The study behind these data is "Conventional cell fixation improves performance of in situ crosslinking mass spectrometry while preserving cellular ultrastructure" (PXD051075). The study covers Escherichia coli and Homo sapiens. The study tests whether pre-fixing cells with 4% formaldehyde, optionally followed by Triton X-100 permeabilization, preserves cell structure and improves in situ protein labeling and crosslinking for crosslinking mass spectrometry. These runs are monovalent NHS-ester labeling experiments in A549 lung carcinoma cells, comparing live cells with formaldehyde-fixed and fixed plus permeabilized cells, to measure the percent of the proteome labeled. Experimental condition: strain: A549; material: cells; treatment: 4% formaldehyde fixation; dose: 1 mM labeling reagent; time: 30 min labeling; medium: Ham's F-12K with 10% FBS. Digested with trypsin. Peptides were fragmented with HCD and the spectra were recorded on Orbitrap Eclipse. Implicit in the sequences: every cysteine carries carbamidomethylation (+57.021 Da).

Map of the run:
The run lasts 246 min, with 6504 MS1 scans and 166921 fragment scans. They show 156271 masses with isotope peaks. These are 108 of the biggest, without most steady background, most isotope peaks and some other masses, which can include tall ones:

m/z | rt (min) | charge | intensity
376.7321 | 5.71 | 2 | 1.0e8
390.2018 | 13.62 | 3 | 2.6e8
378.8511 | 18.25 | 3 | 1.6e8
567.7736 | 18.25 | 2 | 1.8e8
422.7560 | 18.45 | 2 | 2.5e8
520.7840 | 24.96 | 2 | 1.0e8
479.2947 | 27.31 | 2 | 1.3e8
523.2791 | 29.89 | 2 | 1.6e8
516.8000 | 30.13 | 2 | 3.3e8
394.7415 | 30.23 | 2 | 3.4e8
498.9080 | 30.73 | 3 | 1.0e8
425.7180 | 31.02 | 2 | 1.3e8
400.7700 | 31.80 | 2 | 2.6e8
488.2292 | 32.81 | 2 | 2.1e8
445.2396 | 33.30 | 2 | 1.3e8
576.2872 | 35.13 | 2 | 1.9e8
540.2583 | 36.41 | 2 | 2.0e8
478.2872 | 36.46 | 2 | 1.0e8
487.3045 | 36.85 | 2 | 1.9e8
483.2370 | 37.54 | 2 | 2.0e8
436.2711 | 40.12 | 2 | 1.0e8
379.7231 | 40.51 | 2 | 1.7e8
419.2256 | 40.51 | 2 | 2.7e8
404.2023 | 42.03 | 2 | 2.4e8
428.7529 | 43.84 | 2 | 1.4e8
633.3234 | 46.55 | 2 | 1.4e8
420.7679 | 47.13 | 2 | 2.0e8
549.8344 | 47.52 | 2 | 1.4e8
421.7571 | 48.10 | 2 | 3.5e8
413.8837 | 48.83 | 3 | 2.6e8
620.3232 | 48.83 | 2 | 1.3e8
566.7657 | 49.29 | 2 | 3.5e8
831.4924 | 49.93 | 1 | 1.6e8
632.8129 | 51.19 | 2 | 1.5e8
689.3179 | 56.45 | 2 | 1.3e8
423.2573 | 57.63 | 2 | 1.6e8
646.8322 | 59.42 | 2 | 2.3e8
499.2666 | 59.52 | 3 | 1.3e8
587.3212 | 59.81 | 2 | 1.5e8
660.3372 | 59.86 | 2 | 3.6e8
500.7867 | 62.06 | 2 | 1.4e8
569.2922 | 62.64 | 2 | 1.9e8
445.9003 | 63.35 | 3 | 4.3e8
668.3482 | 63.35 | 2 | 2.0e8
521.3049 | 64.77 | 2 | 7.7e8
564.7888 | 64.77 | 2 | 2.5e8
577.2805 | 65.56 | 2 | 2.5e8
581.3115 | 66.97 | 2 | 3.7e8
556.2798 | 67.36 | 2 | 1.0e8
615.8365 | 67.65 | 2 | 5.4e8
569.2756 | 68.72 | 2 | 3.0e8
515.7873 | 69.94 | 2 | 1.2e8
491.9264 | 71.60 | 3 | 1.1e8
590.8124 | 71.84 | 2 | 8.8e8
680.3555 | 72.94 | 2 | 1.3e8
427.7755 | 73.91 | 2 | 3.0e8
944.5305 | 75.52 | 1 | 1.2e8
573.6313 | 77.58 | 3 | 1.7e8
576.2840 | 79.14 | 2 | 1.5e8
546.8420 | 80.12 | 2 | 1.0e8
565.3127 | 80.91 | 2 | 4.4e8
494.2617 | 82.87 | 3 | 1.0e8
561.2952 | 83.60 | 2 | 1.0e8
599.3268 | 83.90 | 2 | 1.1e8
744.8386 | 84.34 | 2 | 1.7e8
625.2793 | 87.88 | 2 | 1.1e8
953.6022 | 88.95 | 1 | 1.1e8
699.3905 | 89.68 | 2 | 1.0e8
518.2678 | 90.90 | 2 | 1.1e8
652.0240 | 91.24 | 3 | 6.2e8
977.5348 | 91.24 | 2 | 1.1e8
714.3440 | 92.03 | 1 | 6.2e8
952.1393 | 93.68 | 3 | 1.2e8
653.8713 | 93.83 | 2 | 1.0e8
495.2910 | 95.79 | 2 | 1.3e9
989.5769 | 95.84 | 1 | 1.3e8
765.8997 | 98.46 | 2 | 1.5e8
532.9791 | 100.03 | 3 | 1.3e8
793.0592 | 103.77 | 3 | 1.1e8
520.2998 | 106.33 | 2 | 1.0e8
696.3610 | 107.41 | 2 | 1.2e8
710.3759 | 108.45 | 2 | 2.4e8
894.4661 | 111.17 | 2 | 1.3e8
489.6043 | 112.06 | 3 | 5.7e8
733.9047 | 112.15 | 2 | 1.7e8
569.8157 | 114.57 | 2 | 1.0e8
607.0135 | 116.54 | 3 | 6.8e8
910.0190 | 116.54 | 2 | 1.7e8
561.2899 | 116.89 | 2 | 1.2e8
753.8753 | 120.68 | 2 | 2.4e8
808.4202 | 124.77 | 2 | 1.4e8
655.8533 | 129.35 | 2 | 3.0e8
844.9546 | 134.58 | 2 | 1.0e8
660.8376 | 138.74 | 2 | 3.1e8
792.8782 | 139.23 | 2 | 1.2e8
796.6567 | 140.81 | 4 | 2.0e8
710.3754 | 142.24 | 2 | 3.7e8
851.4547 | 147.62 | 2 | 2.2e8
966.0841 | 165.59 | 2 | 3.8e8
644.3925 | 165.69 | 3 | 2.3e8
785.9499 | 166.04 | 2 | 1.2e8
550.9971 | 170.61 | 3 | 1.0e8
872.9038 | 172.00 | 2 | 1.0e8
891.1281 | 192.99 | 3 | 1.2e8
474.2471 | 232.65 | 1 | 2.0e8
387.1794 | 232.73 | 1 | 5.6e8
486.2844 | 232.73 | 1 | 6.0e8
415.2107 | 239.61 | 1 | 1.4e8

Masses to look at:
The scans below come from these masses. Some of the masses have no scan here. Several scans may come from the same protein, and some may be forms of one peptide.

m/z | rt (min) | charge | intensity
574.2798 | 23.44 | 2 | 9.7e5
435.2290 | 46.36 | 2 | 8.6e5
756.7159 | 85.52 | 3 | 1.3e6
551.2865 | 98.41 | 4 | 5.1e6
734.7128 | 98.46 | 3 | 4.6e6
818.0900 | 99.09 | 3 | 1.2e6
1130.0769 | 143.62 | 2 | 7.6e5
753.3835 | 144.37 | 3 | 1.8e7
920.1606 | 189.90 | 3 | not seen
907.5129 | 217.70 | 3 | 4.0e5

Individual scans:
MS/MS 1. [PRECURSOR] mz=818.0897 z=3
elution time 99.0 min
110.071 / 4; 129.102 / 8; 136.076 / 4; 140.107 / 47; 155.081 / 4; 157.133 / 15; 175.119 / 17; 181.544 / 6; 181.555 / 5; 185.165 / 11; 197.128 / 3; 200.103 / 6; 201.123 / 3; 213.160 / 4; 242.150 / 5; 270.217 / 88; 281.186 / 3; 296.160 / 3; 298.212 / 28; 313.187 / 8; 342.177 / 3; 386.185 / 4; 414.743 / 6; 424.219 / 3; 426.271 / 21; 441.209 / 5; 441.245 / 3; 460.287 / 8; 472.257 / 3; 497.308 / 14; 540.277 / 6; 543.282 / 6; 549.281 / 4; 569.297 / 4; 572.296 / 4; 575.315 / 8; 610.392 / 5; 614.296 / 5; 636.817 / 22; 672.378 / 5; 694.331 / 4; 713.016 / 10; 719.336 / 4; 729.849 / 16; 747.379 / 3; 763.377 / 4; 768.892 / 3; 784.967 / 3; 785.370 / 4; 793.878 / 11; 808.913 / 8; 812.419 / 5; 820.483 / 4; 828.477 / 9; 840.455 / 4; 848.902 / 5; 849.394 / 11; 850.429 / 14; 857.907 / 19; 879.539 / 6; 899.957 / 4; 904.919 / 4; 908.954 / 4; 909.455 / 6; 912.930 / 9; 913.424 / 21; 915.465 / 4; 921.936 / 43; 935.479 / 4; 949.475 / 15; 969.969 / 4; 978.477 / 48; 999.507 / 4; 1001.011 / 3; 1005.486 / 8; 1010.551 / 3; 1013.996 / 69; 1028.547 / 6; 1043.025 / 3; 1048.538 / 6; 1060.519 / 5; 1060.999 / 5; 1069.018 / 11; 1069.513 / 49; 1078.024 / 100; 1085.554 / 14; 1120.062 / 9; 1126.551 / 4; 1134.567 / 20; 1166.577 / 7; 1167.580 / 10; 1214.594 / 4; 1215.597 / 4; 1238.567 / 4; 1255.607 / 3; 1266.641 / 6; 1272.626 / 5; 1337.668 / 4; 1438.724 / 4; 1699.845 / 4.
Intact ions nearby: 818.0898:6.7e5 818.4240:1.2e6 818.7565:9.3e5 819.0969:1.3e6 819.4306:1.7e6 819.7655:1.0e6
Suggested sequence: K[+56.0262]IQALQQQADEAEDRAQGLQR (prob. 90%)
Fragment annotation: 175.119 [y1+] | 672.378 [y6+] | 828.477 [y7+] | 414.743 [y7++] | 472.257 [y8++] | 572.296 [y10++] | 1272.626 [y11+] | 636.817 [y11++] | 694.331 [y12++] | 729.849 [y13++] | 793.878 [y14++] | 857.907 [y15++] | 921.936 [y16++] | 978.477 [y17++] | 1013.996 [y18++] | 1078.024 [y19++] | 1134.567 [y20++] | 298.212 [b2+] | 426.271 [b3+] | 497.308 [b4+] | 610.392 [b5+] | 1126.551 [y10-NH3+] | 1255.607 [y11-NH3+] | 785.370 [y14-NH3++] | 848.902 [y15-H2O++] | 849.394 [y15-NH3++] | 912.930 [y16-H2O++] | 913.424 [y16-NH3++] | 969.969 [y17-NH3++] | 1005.486 [y18-NH3++] | 1069.018 [y19-H2O++] | 1069.513 [y19-NH3++] | 281.186 [b2-NH3+] | 157.133 [a1+] | 270.217 [a2+] | 812.419 [precursor-NH3+++] | 200.103 [internal QA] | 242.150 [internal IQ] | 313.187 [internal IQA] | 441.245 [internal QALQ]

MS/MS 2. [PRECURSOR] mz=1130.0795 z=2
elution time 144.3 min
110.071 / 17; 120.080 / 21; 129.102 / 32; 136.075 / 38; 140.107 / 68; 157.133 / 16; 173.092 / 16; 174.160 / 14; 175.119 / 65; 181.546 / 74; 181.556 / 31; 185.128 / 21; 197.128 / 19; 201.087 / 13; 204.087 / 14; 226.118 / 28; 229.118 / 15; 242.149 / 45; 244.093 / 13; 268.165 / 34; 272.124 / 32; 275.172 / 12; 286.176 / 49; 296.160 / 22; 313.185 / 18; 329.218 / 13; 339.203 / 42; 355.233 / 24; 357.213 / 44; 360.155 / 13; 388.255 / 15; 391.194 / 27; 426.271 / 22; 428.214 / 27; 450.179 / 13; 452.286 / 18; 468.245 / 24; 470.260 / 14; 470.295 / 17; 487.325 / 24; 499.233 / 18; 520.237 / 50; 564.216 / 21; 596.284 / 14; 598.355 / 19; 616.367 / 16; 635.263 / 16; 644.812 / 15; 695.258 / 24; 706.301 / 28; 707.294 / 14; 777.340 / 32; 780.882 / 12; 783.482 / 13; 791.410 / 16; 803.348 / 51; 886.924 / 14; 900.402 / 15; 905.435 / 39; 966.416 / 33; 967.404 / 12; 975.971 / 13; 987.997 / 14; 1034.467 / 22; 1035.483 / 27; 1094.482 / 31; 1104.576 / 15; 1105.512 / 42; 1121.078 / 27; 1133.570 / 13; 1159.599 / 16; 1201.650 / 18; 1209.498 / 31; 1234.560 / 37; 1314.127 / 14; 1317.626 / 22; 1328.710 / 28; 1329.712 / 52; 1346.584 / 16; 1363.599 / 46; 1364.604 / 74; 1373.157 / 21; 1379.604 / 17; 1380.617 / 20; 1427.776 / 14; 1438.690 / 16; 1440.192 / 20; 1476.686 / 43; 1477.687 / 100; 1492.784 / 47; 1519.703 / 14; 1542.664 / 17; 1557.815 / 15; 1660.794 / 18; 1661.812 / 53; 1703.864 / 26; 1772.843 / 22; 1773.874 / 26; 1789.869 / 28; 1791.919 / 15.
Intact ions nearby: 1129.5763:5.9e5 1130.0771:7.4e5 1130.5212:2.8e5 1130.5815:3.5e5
Suggested sequence: LATALQK[+56.0262]LEEAEKAADESER as its M+1 isotope (prob. 90%)
Fragment annotation: 175.119 [y1+] | 391.194 [y3+] | 520.237 [y4+] | 635.263 [y5+] | 706.301 [y6+] | 777.340 [y7+] | 905.435 [y8+] | 1034.467 [y9+] | 1105.512 [y10+] | 1234.560 [y11+] | 1363.599 [y12+] | 1476.686 [y13+] | 1660.794 [y14+] | 185.128 [b2+] | 286.176 [b3+] | 357.213 [b4+] | 470.295 [b5+] | 598.355 [b6+] | 1346.584 [y12-NH3+] | 268.165 [b3-H2O+] | 339.203 [b4-H2O+] | 452.286 [b5-H2O+] | 157.133 [a2+] | 329.218 [a4+] | 1121.078 [precursor-NH3++] | 313.185 [internal ALQ] | 426.271 [internal LQK[+56.0262]] | 1364.604 [y12+ isotope] | 1477.687 [y13+ isotope]

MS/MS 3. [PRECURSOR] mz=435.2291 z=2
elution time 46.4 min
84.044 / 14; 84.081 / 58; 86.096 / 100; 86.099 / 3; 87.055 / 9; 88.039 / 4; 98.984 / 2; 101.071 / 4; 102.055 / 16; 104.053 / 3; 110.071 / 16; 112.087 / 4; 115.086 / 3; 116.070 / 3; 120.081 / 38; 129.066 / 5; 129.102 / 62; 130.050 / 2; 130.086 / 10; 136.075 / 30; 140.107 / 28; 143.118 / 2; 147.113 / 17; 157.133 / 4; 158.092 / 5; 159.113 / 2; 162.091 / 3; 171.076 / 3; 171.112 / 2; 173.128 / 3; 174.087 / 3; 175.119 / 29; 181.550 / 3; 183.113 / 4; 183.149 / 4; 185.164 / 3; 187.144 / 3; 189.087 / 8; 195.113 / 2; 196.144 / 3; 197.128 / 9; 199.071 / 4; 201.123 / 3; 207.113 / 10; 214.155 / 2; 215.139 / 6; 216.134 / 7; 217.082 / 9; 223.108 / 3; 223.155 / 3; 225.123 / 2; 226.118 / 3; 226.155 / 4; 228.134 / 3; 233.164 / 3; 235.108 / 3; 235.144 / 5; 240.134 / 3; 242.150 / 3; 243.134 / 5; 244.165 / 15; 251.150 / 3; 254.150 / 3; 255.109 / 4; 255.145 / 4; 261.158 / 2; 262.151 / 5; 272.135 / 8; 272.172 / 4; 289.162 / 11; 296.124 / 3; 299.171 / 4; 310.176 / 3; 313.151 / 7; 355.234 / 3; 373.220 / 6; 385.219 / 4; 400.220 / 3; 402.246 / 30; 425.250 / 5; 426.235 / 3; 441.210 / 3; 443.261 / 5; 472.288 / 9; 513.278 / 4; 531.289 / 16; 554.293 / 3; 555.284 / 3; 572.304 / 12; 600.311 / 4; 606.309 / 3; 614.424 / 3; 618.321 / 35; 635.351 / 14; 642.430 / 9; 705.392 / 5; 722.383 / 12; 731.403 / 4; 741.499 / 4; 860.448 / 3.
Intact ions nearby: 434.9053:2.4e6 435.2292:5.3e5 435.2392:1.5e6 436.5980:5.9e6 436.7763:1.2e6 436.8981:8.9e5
Suggested sequence: FSYVTPR (prob. 99%)
Fragment annotation: 175.119 [y1+] | 272.172 [y2+] | 373.220 [y3+] | 472.288 [y4+] | 635.351 [y5+] | 722.383 [y6+] | 235.108 [b2+] | 158.092 [y1-NH3+] | 255.145 [y2-NH3+] | 228.134 [y4-NH3++] | 618.321 [y5-NH3+] | 207.113 [a2+] | 112.087 [R-NH3 immonium] | 120.081 [F immonium] | 136.075 [Y immonium]
Apparently also in the isolation window: NSKIEISELNR, 3+, precursor 434.91. Ions: 289.162 [y2+] | 402.246 [y3+] | 443.261 [b4+] | 531.289 [y4+] | 572.304 [b5+] | 731.403 [y6+] | 860.448 [y7+]

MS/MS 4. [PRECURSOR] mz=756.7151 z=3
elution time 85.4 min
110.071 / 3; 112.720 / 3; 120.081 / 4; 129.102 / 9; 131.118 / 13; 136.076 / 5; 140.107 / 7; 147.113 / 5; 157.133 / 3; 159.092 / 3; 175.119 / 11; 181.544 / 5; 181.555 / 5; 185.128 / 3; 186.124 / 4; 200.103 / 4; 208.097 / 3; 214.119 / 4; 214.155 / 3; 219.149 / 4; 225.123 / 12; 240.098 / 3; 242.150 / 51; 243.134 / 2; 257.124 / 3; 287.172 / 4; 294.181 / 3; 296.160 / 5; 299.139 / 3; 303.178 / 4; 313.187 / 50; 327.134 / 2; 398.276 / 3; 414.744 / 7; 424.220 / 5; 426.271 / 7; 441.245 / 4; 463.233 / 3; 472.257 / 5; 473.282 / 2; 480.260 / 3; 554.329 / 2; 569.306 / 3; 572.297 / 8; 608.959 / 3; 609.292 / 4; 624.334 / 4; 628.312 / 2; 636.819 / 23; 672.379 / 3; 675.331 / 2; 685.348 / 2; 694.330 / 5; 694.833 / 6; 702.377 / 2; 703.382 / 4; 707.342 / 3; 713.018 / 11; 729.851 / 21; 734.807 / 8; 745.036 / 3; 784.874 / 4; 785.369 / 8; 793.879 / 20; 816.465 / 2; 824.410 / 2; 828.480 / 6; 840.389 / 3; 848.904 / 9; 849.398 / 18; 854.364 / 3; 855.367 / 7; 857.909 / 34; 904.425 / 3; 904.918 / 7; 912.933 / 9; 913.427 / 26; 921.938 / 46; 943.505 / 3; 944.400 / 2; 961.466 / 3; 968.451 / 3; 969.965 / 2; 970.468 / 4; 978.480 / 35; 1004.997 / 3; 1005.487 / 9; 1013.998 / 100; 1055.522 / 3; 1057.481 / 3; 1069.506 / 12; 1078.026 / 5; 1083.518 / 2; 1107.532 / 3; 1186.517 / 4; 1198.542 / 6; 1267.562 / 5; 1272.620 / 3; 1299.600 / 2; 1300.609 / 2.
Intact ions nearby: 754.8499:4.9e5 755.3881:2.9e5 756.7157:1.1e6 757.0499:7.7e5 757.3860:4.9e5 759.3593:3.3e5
Relative to scan 1, this peptide measures about 184.12 Da lighter. Shared peaks include that scan's y12++, y13++, y14++, y15++, y16++, y17++, y18++ and y19++. Shifted by that mass: that scan's b3+ to 242.150 (b2+ here), b4+ to 313.187 (b3+ here), b5+ to 426.271 (b4+ here).
Suggested sequence: IQALQQQADEAEDRAQGLQR (prob. 99%)
Fragment annotation: 175.119 [y1+] | 303.178 [y2+] | 473.282 [y4+] | 672.379 [y6+] | 828.480 [y7+] | 414.744 [y7++] | 943.505 [y8+] | 472.257 [y8++] | 572.297 [y10++] | 1272.620 [y11+] | 636.819 [y11++] | 694.330 [y12++] | 729.851 [y13++] | 793.879 [y14++] | 857.909 [y15++] | 921.938 [y16++] | 978.480 [y17++] | 1013.998 [y18++] | 1078.026 [y19++] | 242.150 [b2+] | 313.187 [b3+] | 426.271 [b4+] | 554.329 [b5+] | 1055.522 [y9-NH3+] | 784.874 [y14-H2O++] | 785.369 [y14-NH3++] | 848.904 [y15-H2O++] | 849.398 [y15-NH3++] | 912.933 [y16-H2O++] | 913.427 [y16-NH3++] | 969.965 [y17-NH3++] | 1004.997 [y18-H2O++] | 1005.487 [y18-NH3++] | 1069.506 [y19-NH3++] | 225.123 [b2-NH3+] | 296.160 [b3-NH3+] | 214.155 [a2+] | 398.276 [a4+] | 157.133 [internal AL-CO] | 185.128 [internal AL] | 200.103 [internal QA] | 257.124 [internal QQ] | 441.245 [internal QALQ] | 694.833 [y12++ isotope] | 970.468 [y17-NH3++ isotope]

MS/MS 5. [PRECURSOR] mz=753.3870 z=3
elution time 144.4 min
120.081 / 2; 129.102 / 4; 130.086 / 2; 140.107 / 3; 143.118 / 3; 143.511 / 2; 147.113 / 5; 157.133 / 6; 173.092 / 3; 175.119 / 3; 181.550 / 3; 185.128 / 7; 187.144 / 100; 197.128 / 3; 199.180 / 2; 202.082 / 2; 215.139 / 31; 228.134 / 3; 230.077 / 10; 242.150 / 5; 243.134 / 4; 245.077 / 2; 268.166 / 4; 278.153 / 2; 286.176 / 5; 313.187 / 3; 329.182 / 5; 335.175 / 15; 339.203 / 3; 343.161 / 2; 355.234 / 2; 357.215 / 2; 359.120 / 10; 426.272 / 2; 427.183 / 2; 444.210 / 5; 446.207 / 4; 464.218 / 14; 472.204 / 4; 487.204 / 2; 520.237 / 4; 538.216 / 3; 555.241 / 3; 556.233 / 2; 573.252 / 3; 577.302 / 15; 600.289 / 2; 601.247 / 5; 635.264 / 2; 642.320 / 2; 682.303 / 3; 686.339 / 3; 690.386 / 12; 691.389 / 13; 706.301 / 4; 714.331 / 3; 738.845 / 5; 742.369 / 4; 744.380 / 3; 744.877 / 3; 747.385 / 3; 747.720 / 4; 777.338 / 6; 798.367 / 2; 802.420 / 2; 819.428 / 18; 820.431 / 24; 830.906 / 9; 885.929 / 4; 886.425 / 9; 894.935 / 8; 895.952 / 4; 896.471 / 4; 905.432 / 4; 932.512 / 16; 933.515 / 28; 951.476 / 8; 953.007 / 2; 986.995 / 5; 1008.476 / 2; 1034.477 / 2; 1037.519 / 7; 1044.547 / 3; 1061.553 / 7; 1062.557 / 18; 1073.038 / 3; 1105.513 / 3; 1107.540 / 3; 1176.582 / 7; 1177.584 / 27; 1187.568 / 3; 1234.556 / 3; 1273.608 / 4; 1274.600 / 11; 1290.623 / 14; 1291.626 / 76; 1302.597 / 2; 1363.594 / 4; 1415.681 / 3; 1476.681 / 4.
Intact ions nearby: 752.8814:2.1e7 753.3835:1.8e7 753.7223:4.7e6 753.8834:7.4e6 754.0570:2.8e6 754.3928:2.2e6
Suggested sequence: LATALQK[+56.0262]LEEAEKAADESER (prob. 90%)
Fragment annotation: 175.119 [y1+] | 520.237 [y4+] | 635.264 [y5+] | 706.301 [y6+] | 777.338 [y7+] | 905.432 [y8+] | 1034.477 [y9+] | 1105.513 [y10+] | 1234.556 [y11+] | 1363.594 [y12+] | 682.303 [y12++] | 1476.681 [y13+] | 738.845 [y13++] | 830.906 [y14++] | 894.935 [y15++] | 951.476 [y16++] | 986.995 [y17++] | 1037.519 [y18++] | 1073.038 [y19++] | 185.128 [b2+] | 286.176 [b3+] | 357.215 [b4+] | 885.929 [y15-H2O++] | 886.425 [y15-NH3++] | 268.166 [b3-H2O+] | 339.203 [b4-H2O+] | 157.133 [a2+] | 747.385 [precursor-H2O+++] | 747.720 [precursor-NH3+++]

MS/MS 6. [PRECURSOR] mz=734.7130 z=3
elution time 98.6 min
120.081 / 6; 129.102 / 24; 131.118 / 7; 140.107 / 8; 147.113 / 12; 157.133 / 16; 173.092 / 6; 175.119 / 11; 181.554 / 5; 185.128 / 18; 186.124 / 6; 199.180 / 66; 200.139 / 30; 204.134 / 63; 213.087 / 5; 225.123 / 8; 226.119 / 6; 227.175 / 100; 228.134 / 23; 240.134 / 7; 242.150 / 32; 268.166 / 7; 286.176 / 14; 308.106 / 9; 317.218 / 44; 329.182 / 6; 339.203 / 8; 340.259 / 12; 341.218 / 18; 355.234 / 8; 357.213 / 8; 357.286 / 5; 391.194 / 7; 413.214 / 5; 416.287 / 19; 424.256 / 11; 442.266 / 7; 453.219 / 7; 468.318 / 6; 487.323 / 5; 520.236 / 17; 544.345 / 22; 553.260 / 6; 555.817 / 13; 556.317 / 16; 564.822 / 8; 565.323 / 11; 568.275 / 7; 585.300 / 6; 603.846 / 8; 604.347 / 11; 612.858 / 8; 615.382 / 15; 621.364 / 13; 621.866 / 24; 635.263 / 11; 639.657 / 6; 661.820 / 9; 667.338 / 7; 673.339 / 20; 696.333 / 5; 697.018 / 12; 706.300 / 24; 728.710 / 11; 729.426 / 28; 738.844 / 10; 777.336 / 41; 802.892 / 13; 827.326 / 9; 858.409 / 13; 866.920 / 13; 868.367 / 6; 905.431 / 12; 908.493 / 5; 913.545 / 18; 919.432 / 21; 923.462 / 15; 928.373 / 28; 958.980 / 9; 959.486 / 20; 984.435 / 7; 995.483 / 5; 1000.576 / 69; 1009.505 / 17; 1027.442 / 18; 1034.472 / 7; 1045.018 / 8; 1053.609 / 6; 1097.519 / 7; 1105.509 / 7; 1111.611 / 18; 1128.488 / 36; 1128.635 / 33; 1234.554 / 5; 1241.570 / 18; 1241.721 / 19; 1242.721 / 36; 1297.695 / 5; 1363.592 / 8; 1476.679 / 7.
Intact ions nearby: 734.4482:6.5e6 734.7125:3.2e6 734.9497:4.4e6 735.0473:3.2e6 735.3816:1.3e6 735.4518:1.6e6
Relative to scan 5, the neutral mass is about 56.02 Da lighter. The peaks in common include scan 5's y7+, y8+, y9+, y10+, y11+, y12+, y13+ and y13++. Moved by the same mass, divided by the ion's charge: scan 5's y14++ to 802.892, y15++ to 866.920, y16++ to 923.462, y17++ to 958.980, y18++ to 1009.505.
Suggested sequence: LATALQKLEEAEKAADESER (prob. 99%)
Fragment annotation: 175.119 [y1+] | 391.194 [y3+] | 520.236 [y4+] | 635.263 [y5+] | 706.300 [y6+] | 777.336 [y7+] | 905.431 [y8+] | 453.219 [y8++] | 1034.472 [y9+] | 1105.509 [y10+] | 553.260 [y10++] | 1234.554 [y11+] | 1363.592 [y12+] | 1476.679 [y13+] | 738.844 [y13++] | 802.892 [y14++] | 866.920 [y15++] | 923.462 [y16++] | 958.980 [y17++] | 639.657 [y17+++] | 1009.505 [y18++] | 673.339 [y18+++] | 1045.018 [y19++] | 697.018 [y19+++] | 185.128 [b2+] | 286.176 [b3+] | 357.213 [b4+] | 1297.695 [b12+] | 858.409 [y15-NH3++] | 268.166 [b3-H2O+] | 339.203 [b4-H2O+] | 157.133 [a2+] | 728.710 [precursor-H2O+++] | 329.182 [internal AEK] | 959.486 [y17++ isotope]
Apparently also in the isolation window: NLLTVTSSDEMMK, 2+, precursor 734.85. Ions: 147.113 [y1+] | 228.134 [b2+] | 341.218 [b3+] | 442.266 [b4+] | 827.326 [y7+] | 928.373 [y8+] | 1027.442 [y9+] | 1128.488 [y10+] | 1241.570 [y11+]

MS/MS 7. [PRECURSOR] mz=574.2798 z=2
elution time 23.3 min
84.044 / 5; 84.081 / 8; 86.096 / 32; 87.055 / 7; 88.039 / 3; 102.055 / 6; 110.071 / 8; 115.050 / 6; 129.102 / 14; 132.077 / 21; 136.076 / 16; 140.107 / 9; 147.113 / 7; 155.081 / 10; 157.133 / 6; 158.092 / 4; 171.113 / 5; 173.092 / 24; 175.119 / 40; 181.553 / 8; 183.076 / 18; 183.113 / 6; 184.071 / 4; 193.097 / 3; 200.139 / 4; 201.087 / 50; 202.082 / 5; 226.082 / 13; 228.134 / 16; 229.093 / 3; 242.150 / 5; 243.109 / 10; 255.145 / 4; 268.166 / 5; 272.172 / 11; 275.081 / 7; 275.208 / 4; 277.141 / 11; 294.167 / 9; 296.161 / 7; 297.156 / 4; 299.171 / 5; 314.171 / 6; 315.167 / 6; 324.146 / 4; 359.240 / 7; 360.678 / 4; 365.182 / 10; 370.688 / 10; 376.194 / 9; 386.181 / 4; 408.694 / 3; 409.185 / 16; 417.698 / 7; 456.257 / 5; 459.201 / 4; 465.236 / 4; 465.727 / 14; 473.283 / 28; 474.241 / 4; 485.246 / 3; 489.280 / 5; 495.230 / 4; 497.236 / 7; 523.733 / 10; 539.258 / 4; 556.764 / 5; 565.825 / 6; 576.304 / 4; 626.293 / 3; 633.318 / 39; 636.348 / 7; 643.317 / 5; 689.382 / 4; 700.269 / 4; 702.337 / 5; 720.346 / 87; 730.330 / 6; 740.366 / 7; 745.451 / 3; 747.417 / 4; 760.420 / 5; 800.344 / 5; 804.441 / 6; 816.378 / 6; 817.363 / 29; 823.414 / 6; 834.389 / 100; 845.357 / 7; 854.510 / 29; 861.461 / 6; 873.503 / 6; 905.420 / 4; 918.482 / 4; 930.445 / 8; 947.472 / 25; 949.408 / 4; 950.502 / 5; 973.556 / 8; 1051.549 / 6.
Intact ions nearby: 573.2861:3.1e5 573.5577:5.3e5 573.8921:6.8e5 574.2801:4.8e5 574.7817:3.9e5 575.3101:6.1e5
Suggested sequence: unassigned

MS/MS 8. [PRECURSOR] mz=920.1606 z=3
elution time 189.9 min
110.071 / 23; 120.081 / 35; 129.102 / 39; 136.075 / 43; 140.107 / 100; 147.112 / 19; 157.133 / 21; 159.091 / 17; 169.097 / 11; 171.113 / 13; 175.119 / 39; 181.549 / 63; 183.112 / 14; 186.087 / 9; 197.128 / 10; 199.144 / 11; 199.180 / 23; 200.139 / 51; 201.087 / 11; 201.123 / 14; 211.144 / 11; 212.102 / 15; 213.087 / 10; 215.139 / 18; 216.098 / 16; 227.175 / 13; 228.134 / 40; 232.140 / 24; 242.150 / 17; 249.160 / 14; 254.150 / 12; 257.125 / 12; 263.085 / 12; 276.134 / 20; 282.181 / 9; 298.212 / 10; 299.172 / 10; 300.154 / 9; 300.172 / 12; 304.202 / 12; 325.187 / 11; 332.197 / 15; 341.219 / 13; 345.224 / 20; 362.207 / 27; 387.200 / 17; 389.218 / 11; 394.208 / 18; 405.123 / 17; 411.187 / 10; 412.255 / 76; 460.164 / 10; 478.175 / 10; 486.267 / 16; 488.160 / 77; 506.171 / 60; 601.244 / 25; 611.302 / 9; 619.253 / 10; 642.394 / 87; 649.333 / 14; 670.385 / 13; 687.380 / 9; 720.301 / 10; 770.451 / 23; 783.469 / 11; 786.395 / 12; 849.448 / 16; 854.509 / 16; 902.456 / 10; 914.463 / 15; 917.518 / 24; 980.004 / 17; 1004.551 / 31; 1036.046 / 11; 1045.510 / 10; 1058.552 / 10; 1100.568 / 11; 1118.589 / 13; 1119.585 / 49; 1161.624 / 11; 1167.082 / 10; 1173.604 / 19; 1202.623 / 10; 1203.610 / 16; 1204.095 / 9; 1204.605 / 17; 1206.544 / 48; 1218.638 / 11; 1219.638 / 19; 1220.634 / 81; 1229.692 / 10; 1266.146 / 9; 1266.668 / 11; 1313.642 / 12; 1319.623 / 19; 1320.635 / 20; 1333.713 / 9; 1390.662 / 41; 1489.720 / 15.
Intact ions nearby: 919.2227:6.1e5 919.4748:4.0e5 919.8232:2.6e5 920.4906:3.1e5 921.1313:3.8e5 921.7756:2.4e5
Suggested sequence: NLK[+56.0262]FQLLVQQVALGTMMHCQTLK as its M+1 isotope (prob. 40%)
Fragment annotation: 147.112 [y1+] | 649.333 [y5+] | 786.395 [y6+] | 1206.544 [y10+] | 1319.623 [y11+] | 1390.662 [y12+] | 1489.720 [y13+] | 1036.046 [y18++] | 1173.604 [y20++] | 228.134 [b2+] | 412.255 [b3+] | 687.380 [b5+] | 129.102 [y1-H2O+] | 200.139 [a2+] | 242.150 [internal ALG] | 299.172 [internal QVA] | 341.219 [internal LVQ] | 389.218 [internal FQL] | 110.071 [H immonium] | 120.081 [F immonium] | 1320.635 [y11+ isotope]

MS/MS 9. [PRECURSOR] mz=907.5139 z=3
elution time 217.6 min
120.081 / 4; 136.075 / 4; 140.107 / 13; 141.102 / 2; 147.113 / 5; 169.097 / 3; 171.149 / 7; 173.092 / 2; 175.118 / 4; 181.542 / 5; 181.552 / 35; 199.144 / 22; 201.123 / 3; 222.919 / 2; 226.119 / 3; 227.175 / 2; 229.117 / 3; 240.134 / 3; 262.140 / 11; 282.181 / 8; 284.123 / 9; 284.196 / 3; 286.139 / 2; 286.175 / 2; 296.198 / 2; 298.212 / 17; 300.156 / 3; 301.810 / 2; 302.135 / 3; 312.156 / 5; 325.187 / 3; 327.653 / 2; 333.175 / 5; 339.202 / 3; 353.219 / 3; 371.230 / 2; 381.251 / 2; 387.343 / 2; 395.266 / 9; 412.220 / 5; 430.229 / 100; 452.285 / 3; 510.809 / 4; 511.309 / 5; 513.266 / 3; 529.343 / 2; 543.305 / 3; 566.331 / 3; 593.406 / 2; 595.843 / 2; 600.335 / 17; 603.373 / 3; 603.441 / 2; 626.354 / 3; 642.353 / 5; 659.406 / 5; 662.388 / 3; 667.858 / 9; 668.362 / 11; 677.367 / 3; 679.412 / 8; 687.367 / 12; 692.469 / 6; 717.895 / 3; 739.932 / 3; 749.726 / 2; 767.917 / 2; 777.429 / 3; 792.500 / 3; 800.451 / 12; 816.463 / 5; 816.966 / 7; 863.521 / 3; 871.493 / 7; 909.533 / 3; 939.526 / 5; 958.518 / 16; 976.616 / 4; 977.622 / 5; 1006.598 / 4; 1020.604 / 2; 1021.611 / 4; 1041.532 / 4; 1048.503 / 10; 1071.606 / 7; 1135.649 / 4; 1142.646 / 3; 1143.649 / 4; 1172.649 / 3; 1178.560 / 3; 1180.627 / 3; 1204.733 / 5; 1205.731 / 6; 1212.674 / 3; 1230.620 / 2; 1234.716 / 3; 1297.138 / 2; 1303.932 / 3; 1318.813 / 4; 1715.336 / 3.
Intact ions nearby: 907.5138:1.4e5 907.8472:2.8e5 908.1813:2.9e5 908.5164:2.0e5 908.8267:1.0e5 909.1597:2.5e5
Suggested sequence: VVVPK[+56.0262]IGNILDLCTALSALSGIPADK (prob. 90%)
Fragment annotation: 147.113 [y1+] | 262.140 [y2+] | 333.175 [y3+] | 430.229 [y4+] | 600.335 [y6+] | 687.367 [y7+] | 800.451 [y8+] | 871.493 [y9+] | 958.518 [y10+] | 1071.606 [y11+] | 1142.646 [y12+] | 199.144 [b2+] | 298.212 [b3+] | 395.266 [b4+] | 692.469 [b6+] | 976.616 [b9+] | 1204.733 [b11+] | 659.406 [b12++] | 412.220 [y4-H2O+] | 816.463 [b15-H2O++] | 171.149 [a2+] | 141.102 [internal PA-CO] | 169.097 [internal PA] | 173.092 [internal TA] | 201.123 [internal LS] | 227.175 [internal IL] | 229.117 [internal LD] | 282.181 [internal PK[+56.0262]] | 284.123 [internal PAD] | 286.175 [internal TAL] | 296.198 [internal VVP] | 339.202 [internal GIPA] | 371.230 [internal LSGI] | 381.251 [internal VPK[+56.0262]] | 452.285 [internal PK[+56.0262]IG] | 566.331 [internal PK[+56.0262]IGN] | 679.412 [internal PK[+56.0262]IGNI] | 816.966 [b15-H2O++ isotope] | 1205.731 [b11+ isotope]

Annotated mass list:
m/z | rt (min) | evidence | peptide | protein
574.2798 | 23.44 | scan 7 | unknown | -
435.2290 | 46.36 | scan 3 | FSYVTPR | USP15
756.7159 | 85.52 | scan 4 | IQALQQQADEAEDRAQGLQR | TPM4
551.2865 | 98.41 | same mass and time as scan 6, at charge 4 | LATALQKLEEAEKAADESER | TPM4 (or a close relative)
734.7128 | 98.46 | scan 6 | LATALQKLEEAEKAADESER | TPM4 (or a close relative)
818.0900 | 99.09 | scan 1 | K[+56.0262]IQALQQQADEAEDRAQGLQR | TPM4
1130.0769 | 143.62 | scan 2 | LATALQK[+56.0262]LEEAEKAADESER as its M+1 isotope | TPM4 (or a close relative)
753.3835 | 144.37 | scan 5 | LATALQK[+56.0262]LEEAEKAADESER | TPM4 (or a close relative)
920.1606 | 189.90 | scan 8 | NLK[+56.0262]FQLLVQQVALGTMMHCQTLK as its M+1 isotope (only a guess) | TSFM, if the peptide is right
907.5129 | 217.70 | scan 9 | VVVPK[+56.0262]IGNILDLCTALSALSGIPADK | USP15

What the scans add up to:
- Scans 1, 2, 4, 5 and 6: 3 peptides of Tropomyosin alpha-4 chain (TPM4, P67936). These scans cover residues 13-33 and 70-89 of its 248 residues. 1 of the peptides could also come from a close relative.
- Scans 3 and 9: 2 peptides of Ubiquitin carboxyl-terminal hydrolase 15 (USP15, Q9Y4E8). These scans cover residues 354-360 and 494-519 of its 981 residues.